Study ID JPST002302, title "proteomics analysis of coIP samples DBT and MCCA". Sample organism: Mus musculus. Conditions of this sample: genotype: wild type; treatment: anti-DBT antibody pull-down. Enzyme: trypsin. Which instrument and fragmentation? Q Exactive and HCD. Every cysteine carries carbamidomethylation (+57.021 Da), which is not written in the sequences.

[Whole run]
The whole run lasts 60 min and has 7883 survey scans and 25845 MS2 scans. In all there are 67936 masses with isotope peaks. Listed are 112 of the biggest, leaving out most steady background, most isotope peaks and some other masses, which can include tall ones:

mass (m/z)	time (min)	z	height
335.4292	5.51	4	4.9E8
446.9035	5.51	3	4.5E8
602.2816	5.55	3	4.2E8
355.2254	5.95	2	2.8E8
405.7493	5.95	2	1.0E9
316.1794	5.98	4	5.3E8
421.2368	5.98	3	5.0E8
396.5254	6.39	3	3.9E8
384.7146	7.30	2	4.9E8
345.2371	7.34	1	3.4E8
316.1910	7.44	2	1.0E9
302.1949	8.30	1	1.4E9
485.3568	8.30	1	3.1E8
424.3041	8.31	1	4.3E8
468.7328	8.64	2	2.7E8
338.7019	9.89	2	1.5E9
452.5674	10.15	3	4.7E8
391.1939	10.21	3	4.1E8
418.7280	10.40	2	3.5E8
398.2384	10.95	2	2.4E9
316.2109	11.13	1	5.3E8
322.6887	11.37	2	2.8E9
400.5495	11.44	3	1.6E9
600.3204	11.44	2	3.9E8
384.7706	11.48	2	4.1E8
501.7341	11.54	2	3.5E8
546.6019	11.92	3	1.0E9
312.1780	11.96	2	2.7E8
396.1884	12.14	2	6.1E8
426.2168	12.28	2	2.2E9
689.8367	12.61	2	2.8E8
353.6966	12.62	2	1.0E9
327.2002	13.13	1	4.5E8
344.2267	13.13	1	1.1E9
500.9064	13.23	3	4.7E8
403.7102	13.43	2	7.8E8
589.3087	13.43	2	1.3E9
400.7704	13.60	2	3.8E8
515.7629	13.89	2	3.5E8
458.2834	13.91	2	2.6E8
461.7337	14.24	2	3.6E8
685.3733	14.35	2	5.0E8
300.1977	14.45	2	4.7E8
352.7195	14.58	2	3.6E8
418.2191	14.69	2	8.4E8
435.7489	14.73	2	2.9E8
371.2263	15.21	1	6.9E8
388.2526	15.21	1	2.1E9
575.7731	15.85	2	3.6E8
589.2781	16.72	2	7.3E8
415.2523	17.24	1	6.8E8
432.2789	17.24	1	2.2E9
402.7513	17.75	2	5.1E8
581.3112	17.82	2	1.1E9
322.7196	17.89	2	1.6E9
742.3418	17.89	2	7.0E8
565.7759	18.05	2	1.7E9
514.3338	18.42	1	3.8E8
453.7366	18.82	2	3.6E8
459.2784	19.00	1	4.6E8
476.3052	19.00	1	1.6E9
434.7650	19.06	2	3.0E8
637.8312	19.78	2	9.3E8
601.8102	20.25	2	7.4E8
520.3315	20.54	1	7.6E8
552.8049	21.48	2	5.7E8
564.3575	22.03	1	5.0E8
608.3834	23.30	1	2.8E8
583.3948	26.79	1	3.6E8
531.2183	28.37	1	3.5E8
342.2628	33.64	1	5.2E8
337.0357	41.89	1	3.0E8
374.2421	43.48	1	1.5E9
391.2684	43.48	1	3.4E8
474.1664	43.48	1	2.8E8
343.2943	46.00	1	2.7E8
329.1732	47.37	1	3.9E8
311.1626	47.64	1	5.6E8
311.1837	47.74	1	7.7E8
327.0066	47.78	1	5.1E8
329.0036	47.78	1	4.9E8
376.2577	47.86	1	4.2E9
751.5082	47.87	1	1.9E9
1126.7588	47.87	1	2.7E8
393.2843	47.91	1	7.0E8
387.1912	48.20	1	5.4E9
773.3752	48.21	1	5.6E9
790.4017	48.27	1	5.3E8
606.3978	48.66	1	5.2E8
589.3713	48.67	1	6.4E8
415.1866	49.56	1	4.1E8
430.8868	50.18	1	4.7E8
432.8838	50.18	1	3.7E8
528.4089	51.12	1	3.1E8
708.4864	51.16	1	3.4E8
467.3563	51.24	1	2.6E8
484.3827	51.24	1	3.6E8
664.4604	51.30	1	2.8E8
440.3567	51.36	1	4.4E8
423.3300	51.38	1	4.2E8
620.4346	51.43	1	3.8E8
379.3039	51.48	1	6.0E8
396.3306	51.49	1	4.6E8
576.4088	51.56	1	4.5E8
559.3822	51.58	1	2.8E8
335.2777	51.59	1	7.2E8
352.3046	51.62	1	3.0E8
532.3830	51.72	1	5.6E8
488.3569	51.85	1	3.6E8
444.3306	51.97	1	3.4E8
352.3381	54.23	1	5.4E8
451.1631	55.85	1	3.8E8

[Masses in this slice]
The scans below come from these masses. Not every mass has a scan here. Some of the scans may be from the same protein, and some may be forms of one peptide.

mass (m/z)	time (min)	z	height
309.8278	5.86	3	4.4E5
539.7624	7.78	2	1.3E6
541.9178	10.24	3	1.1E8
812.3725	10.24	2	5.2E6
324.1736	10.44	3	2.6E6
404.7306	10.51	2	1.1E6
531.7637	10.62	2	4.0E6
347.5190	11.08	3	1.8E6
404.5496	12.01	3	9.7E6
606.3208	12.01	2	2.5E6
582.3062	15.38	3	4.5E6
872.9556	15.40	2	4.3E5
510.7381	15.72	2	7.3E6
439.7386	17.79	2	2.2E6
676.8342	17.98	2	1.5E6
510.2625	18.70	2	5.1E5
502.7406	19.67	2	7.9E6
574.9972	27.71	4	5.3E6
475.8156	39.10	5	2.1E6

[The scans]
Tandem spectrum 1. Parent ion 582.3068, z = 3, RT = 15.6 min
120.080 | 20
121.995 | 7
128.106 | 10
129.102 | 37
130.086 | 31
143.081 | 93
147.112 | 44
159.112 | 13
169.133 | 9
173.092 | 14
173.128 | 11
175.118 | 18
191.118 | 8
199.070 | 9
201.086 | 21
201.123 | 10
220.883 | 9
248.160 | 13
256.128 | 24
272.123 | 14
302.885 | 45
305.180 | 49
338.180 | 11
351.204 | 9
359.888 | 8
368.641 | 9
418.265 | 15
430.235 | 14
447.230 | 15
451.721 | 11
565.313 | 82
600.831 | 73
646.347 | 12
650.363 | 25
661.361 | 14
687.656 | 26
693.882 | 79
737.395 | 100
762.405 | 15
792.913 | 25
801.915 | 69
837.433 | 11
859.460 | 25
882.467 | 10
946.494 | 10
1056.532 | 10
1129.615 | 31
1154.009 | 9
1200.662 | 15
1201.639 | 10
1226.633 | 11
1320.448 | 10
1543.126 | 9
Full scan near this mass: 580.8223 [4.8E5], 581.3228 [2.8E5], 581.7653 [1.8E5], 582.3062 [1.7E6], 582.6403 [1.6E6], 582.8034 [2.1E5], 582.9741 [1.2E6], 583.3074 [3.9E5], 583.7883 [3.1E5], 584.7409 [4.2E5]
Labelled peaks: 147.112 -> y(1) | 248.160 -> y(2) | 305.180 -> y(3) | 418.265 -> y(4) | 1129.615 -> y(10) | 565.313 -> y(10)++ | 1200.662 -> y(11) | 600.831 -> y(11)++ | 650.363 -> y(12)++ | 693.882 -> y(13)++ | 737.395 -> y(14)++ | 801.915 -> y(15)++ | 837.433 -> y(16)++ | 143.081 -> b(2) | 272.123 -> b(3) | 129.102 -> y(1)-H2O | 130.086 -> y(1)-NH3 | 201.123 -> y(4)-NH3++ | 792.913 -> y(15)-H2O++ | 173.092 -> internal AE-CO | 201.086 -> internal AE | 256.128 -> internal APS
Match: AAESSVAPSREELLGTK
Match confidence: 0.99

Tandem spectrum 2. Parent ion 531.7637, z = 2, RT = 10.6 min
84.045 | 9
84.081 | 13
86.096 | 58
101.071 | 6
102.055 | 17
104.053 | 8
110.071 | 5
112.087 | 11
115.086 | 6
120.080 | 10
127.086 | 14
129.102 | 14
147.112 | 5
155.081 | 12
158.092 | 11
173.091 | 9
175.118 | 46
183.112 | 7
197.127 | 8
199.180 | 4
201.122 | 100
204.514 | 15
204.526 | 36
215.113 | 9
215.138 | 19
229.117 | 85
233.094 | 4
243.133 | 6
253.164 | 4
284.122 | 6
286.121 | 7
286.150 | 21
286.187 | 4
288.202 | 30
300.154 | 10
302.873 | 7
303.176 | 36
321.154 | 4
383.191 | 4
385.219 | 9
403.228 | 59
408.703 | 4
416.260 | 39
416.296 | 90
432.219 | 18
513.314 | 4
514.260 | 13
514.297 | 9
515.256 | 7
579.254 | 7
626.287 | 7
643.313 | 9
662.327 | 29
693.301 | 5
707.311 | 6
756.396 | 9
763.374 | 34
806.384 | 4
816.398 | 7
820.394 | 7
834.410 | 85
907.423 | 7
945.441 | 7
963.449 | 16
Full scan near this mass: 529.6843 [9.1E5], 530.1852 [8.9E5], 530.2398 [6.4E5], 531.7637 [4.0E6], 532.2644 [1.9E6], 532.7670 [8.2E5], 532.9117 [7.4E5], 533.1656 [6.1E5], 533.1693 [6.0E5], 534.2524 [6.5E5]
Labelled peaks: 175.118 -> y(1) | 303.176 -> y(2) | 432.219 -> y(3) | 662.327 -> y(5) | 763.374 -> y(6) | 834.410 -> y(7) | 963.449 -> y(8) | 229.117 -> b(2) | 300.154 -> b(3) | 158.092 -> y(1)-NH3 | 286.150 -> y(2)-NH3 | 514.260 -> y(4)-NH3 | 816.398 -> y(7)-H2O | 408.703 -> y(7)-H2O++ | 945.441 -> y(8)-H2O | 383.191 -> b(4)-H2O | 201.122 -> a(2) | 155.081 -> internal AT-H2O | 173.091 -> internal AT | 233.094 -> internal TM | 84.045 -> immonium E-H2O | 101.071 -> immonium Q | 102.055 -> immonium E | 104.053 -> immonium M | 112.087 -> immonium R-NH3
Match: VEATMVEQR
Match confidence: 0.99

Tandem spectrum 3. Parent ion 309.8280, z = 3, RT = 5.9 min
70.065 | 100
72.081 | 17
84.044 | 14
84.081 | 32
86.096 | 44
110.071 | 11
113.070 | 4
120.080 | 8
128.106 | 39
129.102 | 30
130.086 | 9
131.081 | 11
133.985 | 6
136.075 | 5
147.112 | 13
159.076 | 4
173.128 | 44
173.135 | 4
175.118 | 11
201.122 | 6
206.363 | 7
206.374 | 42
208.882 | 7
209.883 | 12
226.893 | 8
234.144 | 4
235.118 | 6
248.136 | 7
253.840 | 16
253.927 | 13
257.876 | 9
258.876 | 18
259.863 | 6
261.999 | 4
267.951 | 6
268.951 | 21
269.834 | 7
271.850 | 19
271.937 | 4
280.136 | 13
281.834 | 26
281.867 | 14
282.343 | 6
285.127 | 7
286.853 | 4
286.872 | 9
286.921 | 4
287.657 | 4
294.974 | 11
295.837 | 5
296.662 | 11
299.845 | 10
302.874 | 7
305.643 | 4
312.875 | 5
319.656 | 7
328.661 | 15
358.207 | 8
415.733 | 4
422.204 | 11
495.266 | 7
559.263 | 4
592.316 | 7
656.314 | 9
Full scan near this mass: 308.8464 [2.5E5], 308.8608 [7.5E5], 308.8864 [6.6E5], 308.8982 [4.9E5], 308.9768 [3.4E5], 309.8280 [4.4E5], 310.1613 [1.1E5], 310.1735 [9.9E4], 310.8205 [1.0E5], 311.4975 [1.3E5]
Labelled peaks: 147.112 -> y(1) | 422.204 -> y(4) | 559.263 -> y(5) | 280.136 -> y(5)++ | 656.314 -> y(6) | 328.661 -> y(6)++ | 159.076 -> b(2) | 129.102 -> y(1)-H2O | 130.086 -> y(1)-NH3 | 358.207 -> y(4)-CH4SO | 495.266 -> y(5)-CH4SO | 248.136 -> y(5)-CH4SO++ | 592.316 -> y(6)-CH4SO | 296.662 -> y(6)-CH4SO++ | 131.081 -> a(2) | 70.065 -> immonium P | 84.081 -> immonium K-NH3 | 86.096 -> immonium L/I | 110.071 -> immonium H
Match: ASLPHGAM(ox)K
Match confidence: 0.99

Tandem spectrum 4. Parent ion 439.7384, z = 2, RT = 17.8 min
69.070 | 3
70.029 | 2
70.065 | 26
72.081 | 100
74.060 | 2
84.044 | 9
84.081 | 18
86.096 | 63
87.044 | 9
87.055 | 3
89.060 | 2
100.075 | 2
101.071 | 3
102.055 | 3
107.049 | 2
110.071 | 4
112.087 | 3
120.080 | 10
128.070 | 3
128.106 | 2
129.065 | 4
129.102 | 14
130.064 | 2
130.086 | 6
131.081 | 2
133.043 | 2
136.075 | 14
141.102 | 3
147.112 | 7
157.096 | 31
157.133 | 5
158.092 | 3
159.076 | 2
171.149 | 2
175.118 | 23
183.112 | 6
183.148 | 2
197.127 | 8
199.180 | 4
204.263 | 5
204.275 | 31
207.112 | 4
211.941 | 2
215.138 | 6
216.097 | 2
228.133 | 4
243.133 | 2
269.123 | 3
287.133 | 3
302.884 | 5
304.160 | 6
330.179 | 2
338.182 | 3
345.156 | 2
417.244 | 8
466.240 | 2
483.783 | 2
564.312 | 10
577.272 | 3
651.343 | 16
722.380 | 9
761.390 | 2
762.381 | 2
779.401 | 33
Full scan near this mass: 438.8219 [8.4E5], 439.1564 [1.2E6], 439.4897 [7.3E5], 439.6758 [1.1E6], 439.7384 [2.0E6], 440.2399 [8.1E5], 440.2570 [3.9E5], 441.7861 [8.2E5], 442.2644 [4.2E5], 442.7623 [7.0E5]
Labelled peaks: 175.118 -> y(1) | 304.160 -> y(2) | 417.244 -> y(3) | 564.312 -> y(4) | 651.343 -> y(5) | 722.380 -> y(6) | 779.401 -> y(7) | 157.096 -> b(2) | 228.133 -> b(3) | 158.092 -> y(1)-NH3 | 287.133 -> y(2)-NH3 | 761.390 -> y(7)-H2O | 762.381 -> y(7)-NH3 | 129.102 -> a(2) | 101.071 -> internal GA-CO | 129.065 -> internal GA | 131.081 -> internal AS-CO | 159.076 -> internal AS | 215.138 -> internal LQ(deam)-CO | 216.097 -> internal GAS | 243.133 -> internal LQ(deam) | 72.081 -> immonium V | 86.096 -> immonium L/I | 112.087 -> immonium R-NH3 | 120.080 -> immonium F
Match: VGASFLQ(deam)R
Match confidence: 0.99

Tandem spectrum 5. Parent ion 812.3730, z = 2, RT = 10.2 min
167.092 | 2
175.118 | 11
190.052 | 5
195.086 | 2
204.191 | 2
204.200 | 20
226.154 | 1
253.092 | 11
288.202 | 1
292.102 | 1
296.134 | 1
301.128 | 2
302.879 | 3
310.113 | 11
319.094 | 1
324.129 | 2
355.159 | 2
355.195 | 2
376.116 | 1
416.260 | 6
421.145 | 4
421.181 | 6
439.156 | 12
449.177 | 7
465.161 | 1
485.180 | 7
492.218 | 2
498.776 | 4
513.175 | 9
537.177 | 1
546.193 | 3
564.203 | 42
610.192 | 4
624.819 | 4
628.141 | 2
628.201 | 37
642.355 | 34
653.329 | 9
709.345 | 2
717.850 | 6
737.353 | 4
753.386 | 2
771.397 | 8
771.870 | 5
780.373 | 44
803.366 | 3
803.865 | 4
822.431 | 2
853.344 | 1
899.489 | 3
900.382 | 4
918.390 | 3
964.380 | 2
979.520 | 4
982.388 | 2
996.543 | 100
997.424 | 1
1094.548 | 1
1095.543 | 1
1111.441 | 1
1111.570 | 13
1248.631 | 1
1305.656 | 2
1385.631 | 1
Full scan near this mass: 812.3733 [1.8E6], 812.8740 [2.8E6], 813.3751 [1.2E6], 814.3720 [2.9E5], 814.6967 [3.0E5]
Labelled peaks: 175.118 -> y(1) | 288.202 -> y(2) | 416.260 -> y(3) | 642.355 -> y(5) | 771.397 -> y(6) | 899.489 -> y(7) | 996.543 -> y(8) | 498.776 -> y(8)++ | 1111.570 -> y(9) | 1248.631 -> y(10) | 624.819 -> y(10)++ | 1305.656 -> y(11) | 653.329 -> y(11)++ | 717.850 -> y(12)++ | 190.052 -> b(1) | 319.094 -> b(2) | 376.116 -> b(3) | 513.175 -> b(4) | 628.201 -> b(5) | 853.344 -> b(7) | 982.388 -> b(8) | 753.386 -> y(6)-H2O | 979.520 -> y(8)-NH3 | 1094.548 -> y(9)-NH3 | 449.177 -> b(4)-CH4SO | 564.203 -> b(5)-CH4SO | 610.192 -> b(5)-H2O | 918.390 -> b(8)-CH4SO | 964.380 -> b(8)-H2O | 1385.631 -> b(12)-CH4SO | 485.180 -> a(4) | 780.373 -> precursor-CH4SO++ | 803.366 -> precursor-H2O++ | 803.865 -> precursor-NH3++ | 167.092 -> internal GH-CO | 195.086 -> internal GH | 226.154 -> internal PK | 253.092 -> internal HD | 310.113 -> internal GHD | 324.129 -> internal EGH | 355.159 -> internal PEQ | 355.195 -> internal PKE | 439.156 -> internal EGHD | 709.345 -> internal PKEPEQ | 1095.543 -> y(9)-NH3 iso1
Match: (ac)-M(ox)EGHDPKEPEQLR
Match confidence: 0.99

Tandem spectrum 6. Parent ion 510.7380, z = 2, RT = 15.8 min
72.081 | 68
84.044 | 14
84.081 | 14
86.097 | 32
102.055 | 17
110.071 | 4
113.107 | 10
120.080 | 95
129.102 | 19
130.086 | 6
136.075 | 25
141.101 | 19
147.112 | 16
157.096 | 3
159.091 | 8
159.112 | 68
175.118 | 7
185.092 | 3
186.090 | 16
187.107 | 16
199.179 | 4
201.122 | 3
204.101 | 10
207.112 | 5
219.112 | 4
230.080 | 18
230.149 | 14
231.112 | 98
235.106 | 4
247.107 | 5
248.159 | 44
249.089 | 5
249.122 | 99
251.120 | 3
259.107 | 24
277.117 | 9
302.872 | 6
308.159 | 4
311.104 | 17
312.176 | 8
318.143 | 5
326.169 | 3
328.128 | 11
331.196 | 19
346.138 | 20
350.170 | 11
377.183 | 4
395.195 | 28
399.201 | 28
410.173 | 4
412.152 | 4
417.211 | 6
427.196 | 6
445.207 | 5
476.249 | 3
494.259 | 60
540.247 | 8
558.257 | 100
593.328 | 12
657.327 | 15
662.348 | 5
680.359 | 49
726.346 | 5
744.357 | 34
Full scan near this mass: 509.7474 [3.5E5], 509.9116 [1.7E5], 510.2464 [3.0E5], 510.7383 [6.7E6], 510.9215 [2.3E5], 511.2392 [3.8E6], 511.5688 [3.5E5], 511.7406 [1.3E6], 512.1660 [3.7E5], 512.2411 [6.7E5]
Labelled peaks: 147.112 -> y(1) | 248.159 -> y(2) | 395.195 -> y(3) | 558.257 -> y(4) | 657.327 -> y(5) | 744.357 -> y(6) | 277.117 -> b(2) | 129.102 -> y(1)-H2O | 130.086 -> y(1)-NH3 | 230.149 -> y(2)-H2O | 331.196 -> y(3)-CH4SO | 377.183 -> y(3)-H2O | 494.259 -> y(4)-CH4SO | 540.247 -> y(4)-H2O | 593.328 -> y(5)-CH4SO | 680.359 -> y(6)-CH4SO | 726.346 -> y(6)-H2O | 259.107 -> b(2)-H2O | 346.138 -> b(3)-H2O | 445.207 -> b(4)-H2O | 102.055 -> a(1) | 249.122 -> a(2) | 159.112 -> internal SV-CO | 187.107 -> internal SV | 207.112 -> internal FS-CO | 235.106 -> internal FS | 249.089 -> internal M(ox)T | 311.104 -> internal YM(ox) | 350.170 -> internal SVY | 410.173 -> internal VYM(ox) | 412.152 -> internal YM(ox)T | 72.081 -> immonium V | 84.044 -> immonium E-H2O | 84.081 -> immonium K-NH3 | 120.080 -> immonium F | 136.075 -> immonium Y
Match: EFSVYM(ox)TK
Match confidence: 0.99

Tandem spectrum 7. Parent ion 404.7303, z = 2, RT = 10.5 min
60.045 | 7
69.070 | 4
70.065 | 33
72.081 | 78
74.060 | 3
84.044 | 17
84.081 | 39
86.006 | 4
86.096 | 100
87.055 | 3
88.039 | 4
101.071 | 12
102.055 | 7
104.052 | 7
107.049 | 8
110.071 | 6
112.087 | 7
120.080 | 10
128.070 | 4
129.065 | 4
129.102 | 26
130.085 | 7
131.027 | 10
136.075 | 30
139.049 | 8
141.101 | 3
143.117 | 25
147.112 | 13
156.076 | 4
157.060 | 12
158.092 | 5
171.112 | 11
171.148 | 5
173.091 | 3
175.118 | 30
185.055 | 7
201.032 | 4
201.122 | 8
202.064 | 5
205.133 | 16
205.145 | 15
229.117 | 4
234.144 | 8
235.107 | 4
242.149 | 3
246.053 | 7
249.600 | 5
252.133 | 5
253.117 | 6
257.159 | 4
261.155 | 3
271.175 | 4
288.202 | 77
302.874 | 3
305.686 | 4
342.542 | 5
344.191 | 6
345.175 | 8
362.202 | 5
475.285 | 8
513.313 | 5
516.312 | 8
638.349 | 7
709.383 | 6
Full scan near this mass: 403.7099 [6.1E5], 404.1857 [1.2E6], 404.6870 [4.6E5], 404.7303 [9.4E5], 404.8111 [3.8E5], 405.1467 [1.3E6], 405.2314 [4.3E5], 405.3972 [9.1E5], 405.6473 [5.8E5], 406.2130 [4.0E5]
Labelled peaks: 147.112 -> y(1) | 234.144 -> y(2) | 362.202 -> y(3) | 475.285 -> y(4) | 638.349 -> y(5) | 709.383 -> y(6) | 171.112 -> b(2) | 129.102 -> y(1)-H2O | 130.085 -> y(1)-NH3 | 344.191 -> y(3)-H2O | 345.175 -> y(3)-NH3 | 143.117 -> a(2) | 60.045 -> immonium S | 72.081 -> immonium V | 84.044 -> immonium Q-NH3 | 84.081 -> immonium K-NH3 | 86.096 -> immonium L/I | 101.071 -> immonium Q | 136.075 -> immonium Y
Match: VAYLQSK
Match confidence: 0.99

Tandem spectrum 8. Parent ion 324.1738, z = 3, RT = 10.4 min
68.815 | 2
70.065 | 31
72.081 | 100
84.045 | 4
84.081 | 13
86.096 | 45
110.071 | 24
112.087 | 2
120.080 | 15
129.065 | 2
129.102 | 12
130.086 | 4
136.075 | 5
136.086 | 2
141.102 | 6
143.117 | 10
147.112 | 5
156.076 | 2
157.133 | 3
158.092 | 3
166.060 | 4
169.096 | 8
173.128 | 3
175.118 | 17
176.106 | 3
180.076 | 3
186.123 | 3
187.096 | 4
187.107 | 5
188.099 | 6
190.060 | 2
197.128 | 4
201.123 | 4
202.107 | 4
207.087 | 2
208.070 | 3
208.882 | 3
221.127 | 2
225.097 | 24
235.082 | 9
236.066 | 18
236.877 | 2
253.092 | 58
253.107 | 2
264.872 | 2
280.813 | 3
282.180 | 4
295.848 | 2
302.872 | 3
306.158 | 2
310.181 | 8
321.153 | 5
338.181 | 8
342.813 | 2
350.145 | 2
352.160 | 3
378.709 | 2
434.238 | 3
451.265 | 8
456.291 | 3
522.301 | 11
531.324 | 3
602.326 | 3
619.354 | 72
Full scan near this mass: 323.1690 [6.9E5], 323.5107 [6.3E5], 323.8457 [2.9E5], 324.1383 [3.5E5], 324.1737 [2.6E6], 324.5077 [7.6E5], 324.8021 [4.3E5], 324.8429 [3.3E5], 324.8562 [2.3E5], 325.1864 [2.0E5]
Labelled peaks: 175.118 -> y(1) | 338.181 -> y(2) | 451.265 -> y(3) | 522.301 -> y(4) | 619.354 -> y(5) | 310.181 -> y(5)++ | 378.709 -> y(6)++ | 352.160 -> b(3) | 158.092 -> y(1)-NH3 | 321.153 -> y(2)-NH3 | 434.238 -> y(3)-NH3 | 602.326 -> y(5)-NH3 | 187.107 -> a(2) | 141.102 -> internal PA-CO | 169.096 -> internal PA | 225.097 -> internal DH-CO | 253.092 -> internal DH | 282.180 -> internal PAL | 306.158 -> internal HPA | 350.145 -> internal DHP | 70.065 -> immonium P | 72.081 -> immonium V | 86.096 -> immonium L/I | 110.071 -> immonium H | 112.087 -> immonium R-NH3 | 136.075 -> immonium Y
Match: VDHPALYR
Match confidence: 0.99

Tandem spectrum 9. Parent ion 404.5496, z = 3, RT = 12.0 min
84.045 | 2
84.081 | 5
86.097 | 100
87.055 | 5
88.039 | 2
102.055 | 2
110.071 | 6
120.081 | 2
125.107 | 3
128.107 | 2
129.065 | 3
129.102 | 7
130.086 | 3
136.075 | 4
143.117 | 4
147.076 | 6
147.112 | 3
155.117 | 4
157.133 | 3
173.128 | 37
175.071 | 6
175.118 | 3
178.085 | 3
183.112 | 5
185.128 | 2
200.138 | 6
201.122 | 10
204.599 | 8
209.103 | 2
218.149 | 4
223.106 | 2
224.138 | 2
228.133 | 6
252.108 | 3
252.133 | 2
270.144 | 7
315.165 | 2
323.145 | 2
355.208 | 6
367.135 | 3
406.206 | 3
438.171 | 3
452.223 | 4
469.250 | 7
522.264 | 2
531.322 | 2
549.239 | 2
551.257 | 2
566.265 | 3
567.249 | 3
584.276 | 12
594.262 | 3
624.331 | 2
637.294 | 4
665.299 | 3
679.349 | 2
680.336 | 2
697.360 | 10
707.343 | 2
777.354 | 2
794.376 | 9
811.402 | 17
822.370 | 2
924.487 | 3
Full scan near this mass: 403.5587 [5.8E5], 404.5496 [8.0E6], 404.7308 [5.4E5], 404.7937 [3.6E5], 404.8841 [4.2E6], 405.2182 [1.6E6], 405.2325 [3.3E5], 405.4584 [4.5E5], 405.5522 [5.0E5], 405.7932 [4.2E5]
Labelled peaks: 147.112 -> y(1) | 218.149 -> y(2) | 355.208 -> y(3) | 469.250 -> y(4) | 584.276 -> y(5) | 697.360 -> y(6) | 811.402 -> y(7) | 406.206 -> y(7)++ | 924.487 -> y(8) | 201.122 -> b(2) | 129.102 -> y(1)-H2O | 130.086 -> y(1)-NH3 | 200.138 -> y(2)-H2O | 452.223 -> y(4)-NH3 | 566.265 -> y(5)-H2O | 567.249 -> y(5)-NH3 | 679.349 -> y(6)-H2O | 680.336 -> y(6)-NH3 | 794.376 -> y(7)-NH3 | 183.112 -> b(2)-H2O | 270.144 -> b(3)-H2O | 173.128 -> a(2) | 147.076 -> internal SS-CO | 175.071 -> internal SS | 209.103 -> internal HA | 228.133 -> internal LN | 252.108 -> internal NH | 315.165 -> internal SLN | 323.145 -> internal NHA | 367.135 -> internal DNH | 438.171 -> internal DNHA | 84.081 -> immonium K-NH3 | 86.097 -> immonium L/I | 87.055 -> immonium N | 88.039 -> immonium D | 110.071 -> immonium H
Match: LSSLNLDNHAK
Match confidence: 0.99

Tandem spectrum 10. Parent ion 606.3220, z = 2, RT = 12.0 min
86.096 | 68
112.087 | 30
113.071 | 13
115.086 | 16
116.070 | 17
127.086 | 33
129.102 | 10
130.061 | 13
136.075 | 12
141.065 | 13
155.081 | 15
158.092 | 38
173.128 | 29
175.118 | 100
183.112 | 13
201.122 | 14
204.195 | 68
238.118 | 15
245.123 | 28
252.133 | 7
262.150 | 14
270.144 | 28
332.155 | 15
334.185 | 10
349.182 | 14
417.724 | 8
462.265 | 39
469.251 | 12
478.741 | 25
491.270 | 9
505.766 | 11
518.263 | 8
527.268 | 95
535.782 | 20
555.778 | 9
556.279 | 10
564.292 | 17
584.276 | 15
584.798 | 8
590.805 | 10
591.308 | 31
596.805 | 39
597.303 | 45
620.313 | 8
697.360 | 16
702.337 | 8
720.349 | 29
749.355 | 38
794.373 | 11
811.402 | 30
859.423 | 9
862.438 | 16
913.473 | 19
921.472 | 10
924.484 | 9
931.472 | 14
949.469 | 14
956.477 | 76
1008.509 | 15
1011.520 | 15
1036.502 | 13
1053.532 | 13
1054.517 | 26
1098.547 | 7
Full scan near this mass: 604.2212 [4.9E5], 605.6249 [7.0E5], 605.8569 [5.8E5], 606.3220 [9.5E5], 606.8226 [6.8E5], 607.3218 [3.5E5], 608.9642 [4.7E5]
Same neutral mass as scan 9, at another charge and at about the same time. Recurring here: that scan's b(2), y(4), y(5), y(6), y(7) and y(8).
Labelled peaks: 469.251 -> y(4) | 584.276 -> y(5) | 697.360 -> y(6) | 349.182 -> y(6)++ | 811.402 -> y(7) | 924.484 -> y(8) | 1011.520 -> y(9) | 1098.547 -> y(10) | 201.122 -> b(2) | 129.102 -> y(1)-H2O | 794.373 -> y(7)-NH3 | 183.112 -> b(2)-H2O | 270.144 -> b(3)-H2O | 173.128 -> a(2) | 86.096 -> immonium L/I
Match: LSSLNLDNHAK
Match confidence: 0.99

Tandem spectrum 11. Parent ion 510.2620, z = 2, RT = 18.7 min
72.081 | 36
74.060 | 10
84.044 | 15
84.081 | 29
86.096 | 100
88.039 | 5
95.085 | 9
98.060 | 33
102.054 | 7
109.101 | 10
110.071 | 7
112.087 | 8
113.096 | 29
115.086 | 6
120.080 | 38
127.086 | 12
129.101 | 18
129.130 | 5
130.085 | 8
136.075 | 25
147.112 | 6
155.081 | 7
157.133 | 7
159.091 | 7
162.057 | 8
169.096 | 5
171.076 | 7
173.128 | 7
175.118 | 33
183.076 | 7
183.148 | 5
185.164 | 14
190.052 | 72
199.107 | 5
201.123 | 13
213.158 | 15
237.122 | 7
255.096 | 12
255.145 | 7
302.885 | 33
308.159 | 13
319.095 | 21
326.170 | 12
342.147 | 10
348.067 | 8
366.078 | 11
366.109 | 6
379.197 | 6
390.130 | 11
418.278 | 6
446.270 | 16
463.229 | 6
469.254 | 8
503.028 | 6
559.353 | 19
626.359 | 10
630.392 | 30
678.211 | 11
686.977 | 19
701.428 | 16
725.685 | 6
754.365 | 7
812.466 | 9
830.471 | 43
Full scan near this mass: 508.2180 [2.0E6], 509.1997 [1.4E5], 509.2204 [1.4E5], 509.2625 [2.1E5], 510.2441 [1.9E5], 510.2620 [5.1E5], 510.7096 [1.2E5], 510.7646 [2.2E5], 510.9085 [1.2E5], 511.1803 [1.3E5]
Labelled peaks: 175.118 -> y(1) | 446.270 -> y(4) | 559.353 -> y(5) | 630.392 -> y(6) | 701.428 -> y(7) | 830.471 -> y(8) | 190.052 -> b(1) | 319.095 -> b(2) | 390.130 -> b(3) | 812.466 -> y(8)-H2O | 255.096 -> b(2)-CH4SO | 162.057 -> a(1) | 173.128 -> internal VT-CO | 201.123 -> internal VT | 72.081 -> immonium V | 74.060 -> immonium T | 84.044 -> immonium E-H2O | 86.096 -> immonium L/I | 102.054 -> immonium E | 112.087 -> immonium R-NH3
Match: (ac)-M(ox)EAALAVTR
Match confidence: 0.99

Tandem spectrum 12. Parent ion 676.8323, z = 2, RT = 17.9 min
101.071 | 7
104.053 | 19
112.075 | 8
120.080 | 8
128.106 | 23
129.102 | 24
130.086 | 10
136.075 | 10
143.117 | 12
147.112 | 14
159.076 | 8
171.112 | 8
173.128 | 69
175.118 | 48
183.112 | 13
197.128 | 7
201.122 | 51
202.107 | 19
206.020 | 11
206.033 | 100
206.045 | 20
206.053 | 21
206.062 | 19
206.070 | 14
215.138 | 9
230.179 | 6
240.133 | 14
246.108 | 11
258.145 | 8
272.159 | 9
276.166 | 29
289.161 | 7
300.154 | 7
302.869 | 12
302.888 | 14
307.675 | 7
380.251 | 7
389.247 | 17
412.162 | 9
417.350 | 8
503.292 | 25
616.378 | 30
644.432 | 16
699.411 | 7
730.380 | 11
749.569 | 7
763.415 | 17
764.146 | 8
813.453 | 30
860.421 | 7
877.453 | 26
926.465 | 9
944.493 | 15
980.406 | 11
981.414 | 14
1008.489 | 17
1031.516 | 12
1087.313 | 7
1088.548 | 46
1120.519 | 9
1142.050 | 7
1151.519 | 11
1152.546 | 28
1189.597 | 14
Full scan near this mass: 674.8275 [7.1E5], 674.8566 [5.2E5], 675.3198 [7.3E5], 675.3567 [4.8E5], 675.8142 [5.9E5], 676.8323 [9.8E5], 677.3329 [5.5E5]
Labelled peaks: 175.118 -> y(1) | 276.166 -> y(2) | 389.247 -> y(3) | 503.292 -> y(4) | 616.378 -> y(5) | 763.415 -> y(6) | 877.453 -> y(7) | 1008.489 -> y(8) | 1152.546 -> y(10) | 201.122 -> b(2) | 258.145 -> b(3) | 699.411 -> y(6)-CH4SO | 813.453 -> y(7)-CH4SO | 860.421 -> y(7)-NH3 | 944.493 -> y(8)-CH4SO | 1088.548 -> y(10)-CH4SO | 1189.597 -> y(11)-CH4SO | 183.112 -> b(2)-H2O | 240.133 -> b(3)-H2O | 173.128 -> a(2) | 246.108 -> internal TGS | 104.053 -> immonium M
Match: VTGSMNM(ox)LNLTR
Match confidence: 0.99

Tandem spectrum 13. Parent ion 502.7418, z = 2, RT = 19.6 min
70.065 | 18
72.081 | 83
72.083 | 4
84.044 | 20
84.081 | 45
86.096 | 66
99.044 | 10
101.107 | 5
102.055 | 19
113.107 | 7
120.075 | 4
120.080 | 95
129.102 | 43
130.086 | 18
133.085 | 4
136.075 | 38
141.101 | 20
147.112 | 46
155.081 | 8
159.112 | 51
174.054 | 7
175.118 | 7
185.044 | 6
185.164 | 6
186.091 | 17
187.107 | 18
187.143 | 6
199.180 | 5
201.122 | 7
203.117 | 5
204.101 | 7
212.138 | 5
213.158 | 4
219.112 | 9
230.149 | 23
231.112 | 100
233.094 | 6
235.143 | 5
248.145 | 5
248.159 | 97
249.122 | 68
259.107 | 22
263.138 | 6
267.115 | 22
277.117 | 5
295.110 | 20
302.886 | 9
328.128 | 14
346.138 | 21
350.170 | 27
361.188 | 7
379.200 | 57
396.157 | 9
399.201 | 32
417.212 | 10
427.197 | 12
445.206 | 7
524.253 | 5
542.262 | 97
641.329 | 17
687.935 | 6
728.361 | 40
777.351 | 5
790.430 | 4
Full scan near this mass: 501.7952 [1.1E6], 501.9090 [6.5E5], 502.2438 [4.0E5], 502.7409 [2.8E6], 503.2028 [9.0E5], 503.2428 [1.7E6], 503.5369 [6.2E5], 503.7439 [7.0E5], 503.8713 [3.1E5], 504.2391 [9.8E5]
Compared with scan 6, this peptide measures about 15.99 Da lighter. The peaks in common include that scan's b(2), y(1) and y(2). Shifted by that mass: scan 6's y(3) to 379.200, y(4) to 542.262, y(5) to 641.329, y(6) to 728.361.
Labelled peaks: 147.112 -> y(1) | 248.159 -> y(2) | 379.200 -> y(3) | 542.262 -> y(4) | 641.329 -> y(5) | 728.361 -> y(6) | 277.117 -> b(2) | 129.102 -> y(1)-H2O | 130.086 -> y(1)-NH3 | 230.149 -> y(2)-H2O | 361.188 -> y(3)-H2O | 524.253 -> y(4)-H2O | 259.107 -> b(2)-H2O | 346.138 -> b(3)-H2O | 445.206 -> b(4)-H2O | 102.055 -> a(1) | 249.122 -> a(2) | 159.112 -> internal SV-CO | 187.107 -> internal SV | 233.094 -> internal MT | 235.143 -> internal VY-CO | 263.138 -> internal VY | 267.115 -> internal YM-CO | 295.110 -> internal YM | 350.170 -> internal SVY | 396.157 -> internal YMT | 72.081 -> immonium V | 84.044 -> immonium E-H2O | 84.081 -> immonium K-NH3 | 101.107 -> immonium K | 120.080 -> immonium F | 136.075 -> immonium Y
Match: EFSVYMTK
Match confidence: 0.99

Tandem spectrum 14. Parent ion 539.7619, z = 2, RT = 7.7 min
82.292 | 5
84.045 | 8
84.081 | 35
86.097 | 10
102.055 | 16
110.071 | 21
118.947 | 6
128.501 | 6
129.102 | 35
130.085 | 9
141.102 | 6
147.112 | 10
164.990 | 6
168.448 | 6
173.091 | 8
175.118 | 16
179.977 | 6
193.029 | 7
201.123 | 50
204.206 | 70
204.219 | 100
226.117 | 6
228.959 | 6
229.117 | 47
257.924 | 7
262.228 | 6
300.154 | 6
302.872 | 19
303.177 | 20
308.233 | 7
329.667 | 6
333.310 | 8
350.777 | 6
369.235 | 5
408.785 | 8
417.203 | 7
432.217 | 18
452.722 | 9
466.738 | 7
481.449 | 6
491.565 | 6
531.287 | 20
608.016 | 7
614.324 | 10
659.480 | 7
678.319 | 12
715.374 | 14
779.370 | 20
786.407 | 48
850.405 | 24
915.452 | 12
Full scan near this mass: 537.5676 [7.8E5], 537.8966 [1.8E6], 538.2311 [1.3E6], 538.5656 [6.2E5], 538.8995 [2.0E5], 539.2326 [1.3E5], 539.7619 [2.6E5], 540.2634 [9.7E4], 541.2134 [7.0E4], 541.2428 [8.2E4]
Against scan 2, this peptide measures about 16.00 Da heavier. The peaks in common include scan 2's b(2), b(3), y(1), y(2) and y(3). Shifted by that mass: that scan's y(5) to 678.319, y(6) to 779.370, y(7) to 850.405.
Labelled peaks: 175.118 -> y(1) | 303.177 -> y(2) | 432.217 -> y(3) | 531.287 -> y(4) | 678.319 -> y(5) | 779.370 -> y(6) | 850.405 -> y(7) | 229.117 -> b(2) | 300.154 -> b(3) | 614.324 -> y(5)-CH4SO | 715.374 -> y(6)-CH4SO | 786.407 -> y(7)-CH4SO | 915.452 -> y(8)-CH4SO | 201.123 -> a(2) | 84.045 -> immonium E-H2O | 102.055 -> immonium E
Match: VEATM(ox)VEQR
Match confidence: 0.99

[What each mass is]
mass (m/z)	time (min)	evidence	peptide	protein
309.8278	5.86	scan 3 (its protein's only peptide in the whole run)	ASLPHGAM(ox)K	Hycc1 (rests on one peptide)
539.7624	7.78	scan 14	VEATM(ox)VEQR	Mrps5
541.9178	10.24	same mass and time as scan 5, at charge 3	(ac)-M(ox)EGHDPKEPEQLR	a variant or close relative of Hnrnpa3
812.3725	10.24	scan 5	(ac)-M(ox)EGHDPKEPEQLR	a variant or close relative of Hnrnpa3
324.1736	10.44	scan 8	VDHPALYR	Trmu
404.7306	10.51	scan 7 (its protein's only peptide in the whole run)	VAYLQSK	Mterf3 (rests on one peptide)
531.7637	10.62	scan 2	VEATMVEQR	Mrps5
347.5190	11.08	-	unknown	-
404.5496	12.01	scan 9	LSSLNLDNHAK	Mrps35
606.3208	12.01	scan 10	LSSLNLDNHAK	Mrps35
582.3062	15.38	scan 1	AAESSVAPSREELLGTK	Mrps35
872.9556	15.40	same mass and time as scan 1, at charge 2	AAESSVAPSREELLGTK	Mrps35
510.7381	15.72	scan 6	EFSVYM(ox)TK	Got2
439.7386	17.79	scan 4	VGASFLQ(deam)R	Got2
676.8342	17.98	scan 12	VTGSMNM(ox)LNLTR	Mrps5
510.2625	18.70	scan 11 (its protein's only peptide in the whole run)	(ac)-M(ox)EAALAVTR	L3hypdh (rests on one peptide)
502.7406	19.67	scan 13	EFSVYMTK	Got2
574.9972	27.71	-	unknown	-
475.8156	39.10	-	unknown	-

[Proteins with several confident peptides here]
- Scans 1, 9 and 10: 2 peptides of Small ribosomal subunit protein mS35 (Mrps35, Q8BJZ4). These scans cover residues 174-184 and 268-284 of its 320 residues.
- Scans 2, 12 and 14: 2 peptides of Small ribosomal subunit protein uS5m (Mrps5, Q99N87). These scans cover residues 170-178 and 338-349 of its 432 residues.
- Scans 4, 6 and 13: 2 peptides of Aspartate aminotransferase, mitochondrial (Got2, P05202). These scans cover residues 140-147 and 397-404 of its 430 residues.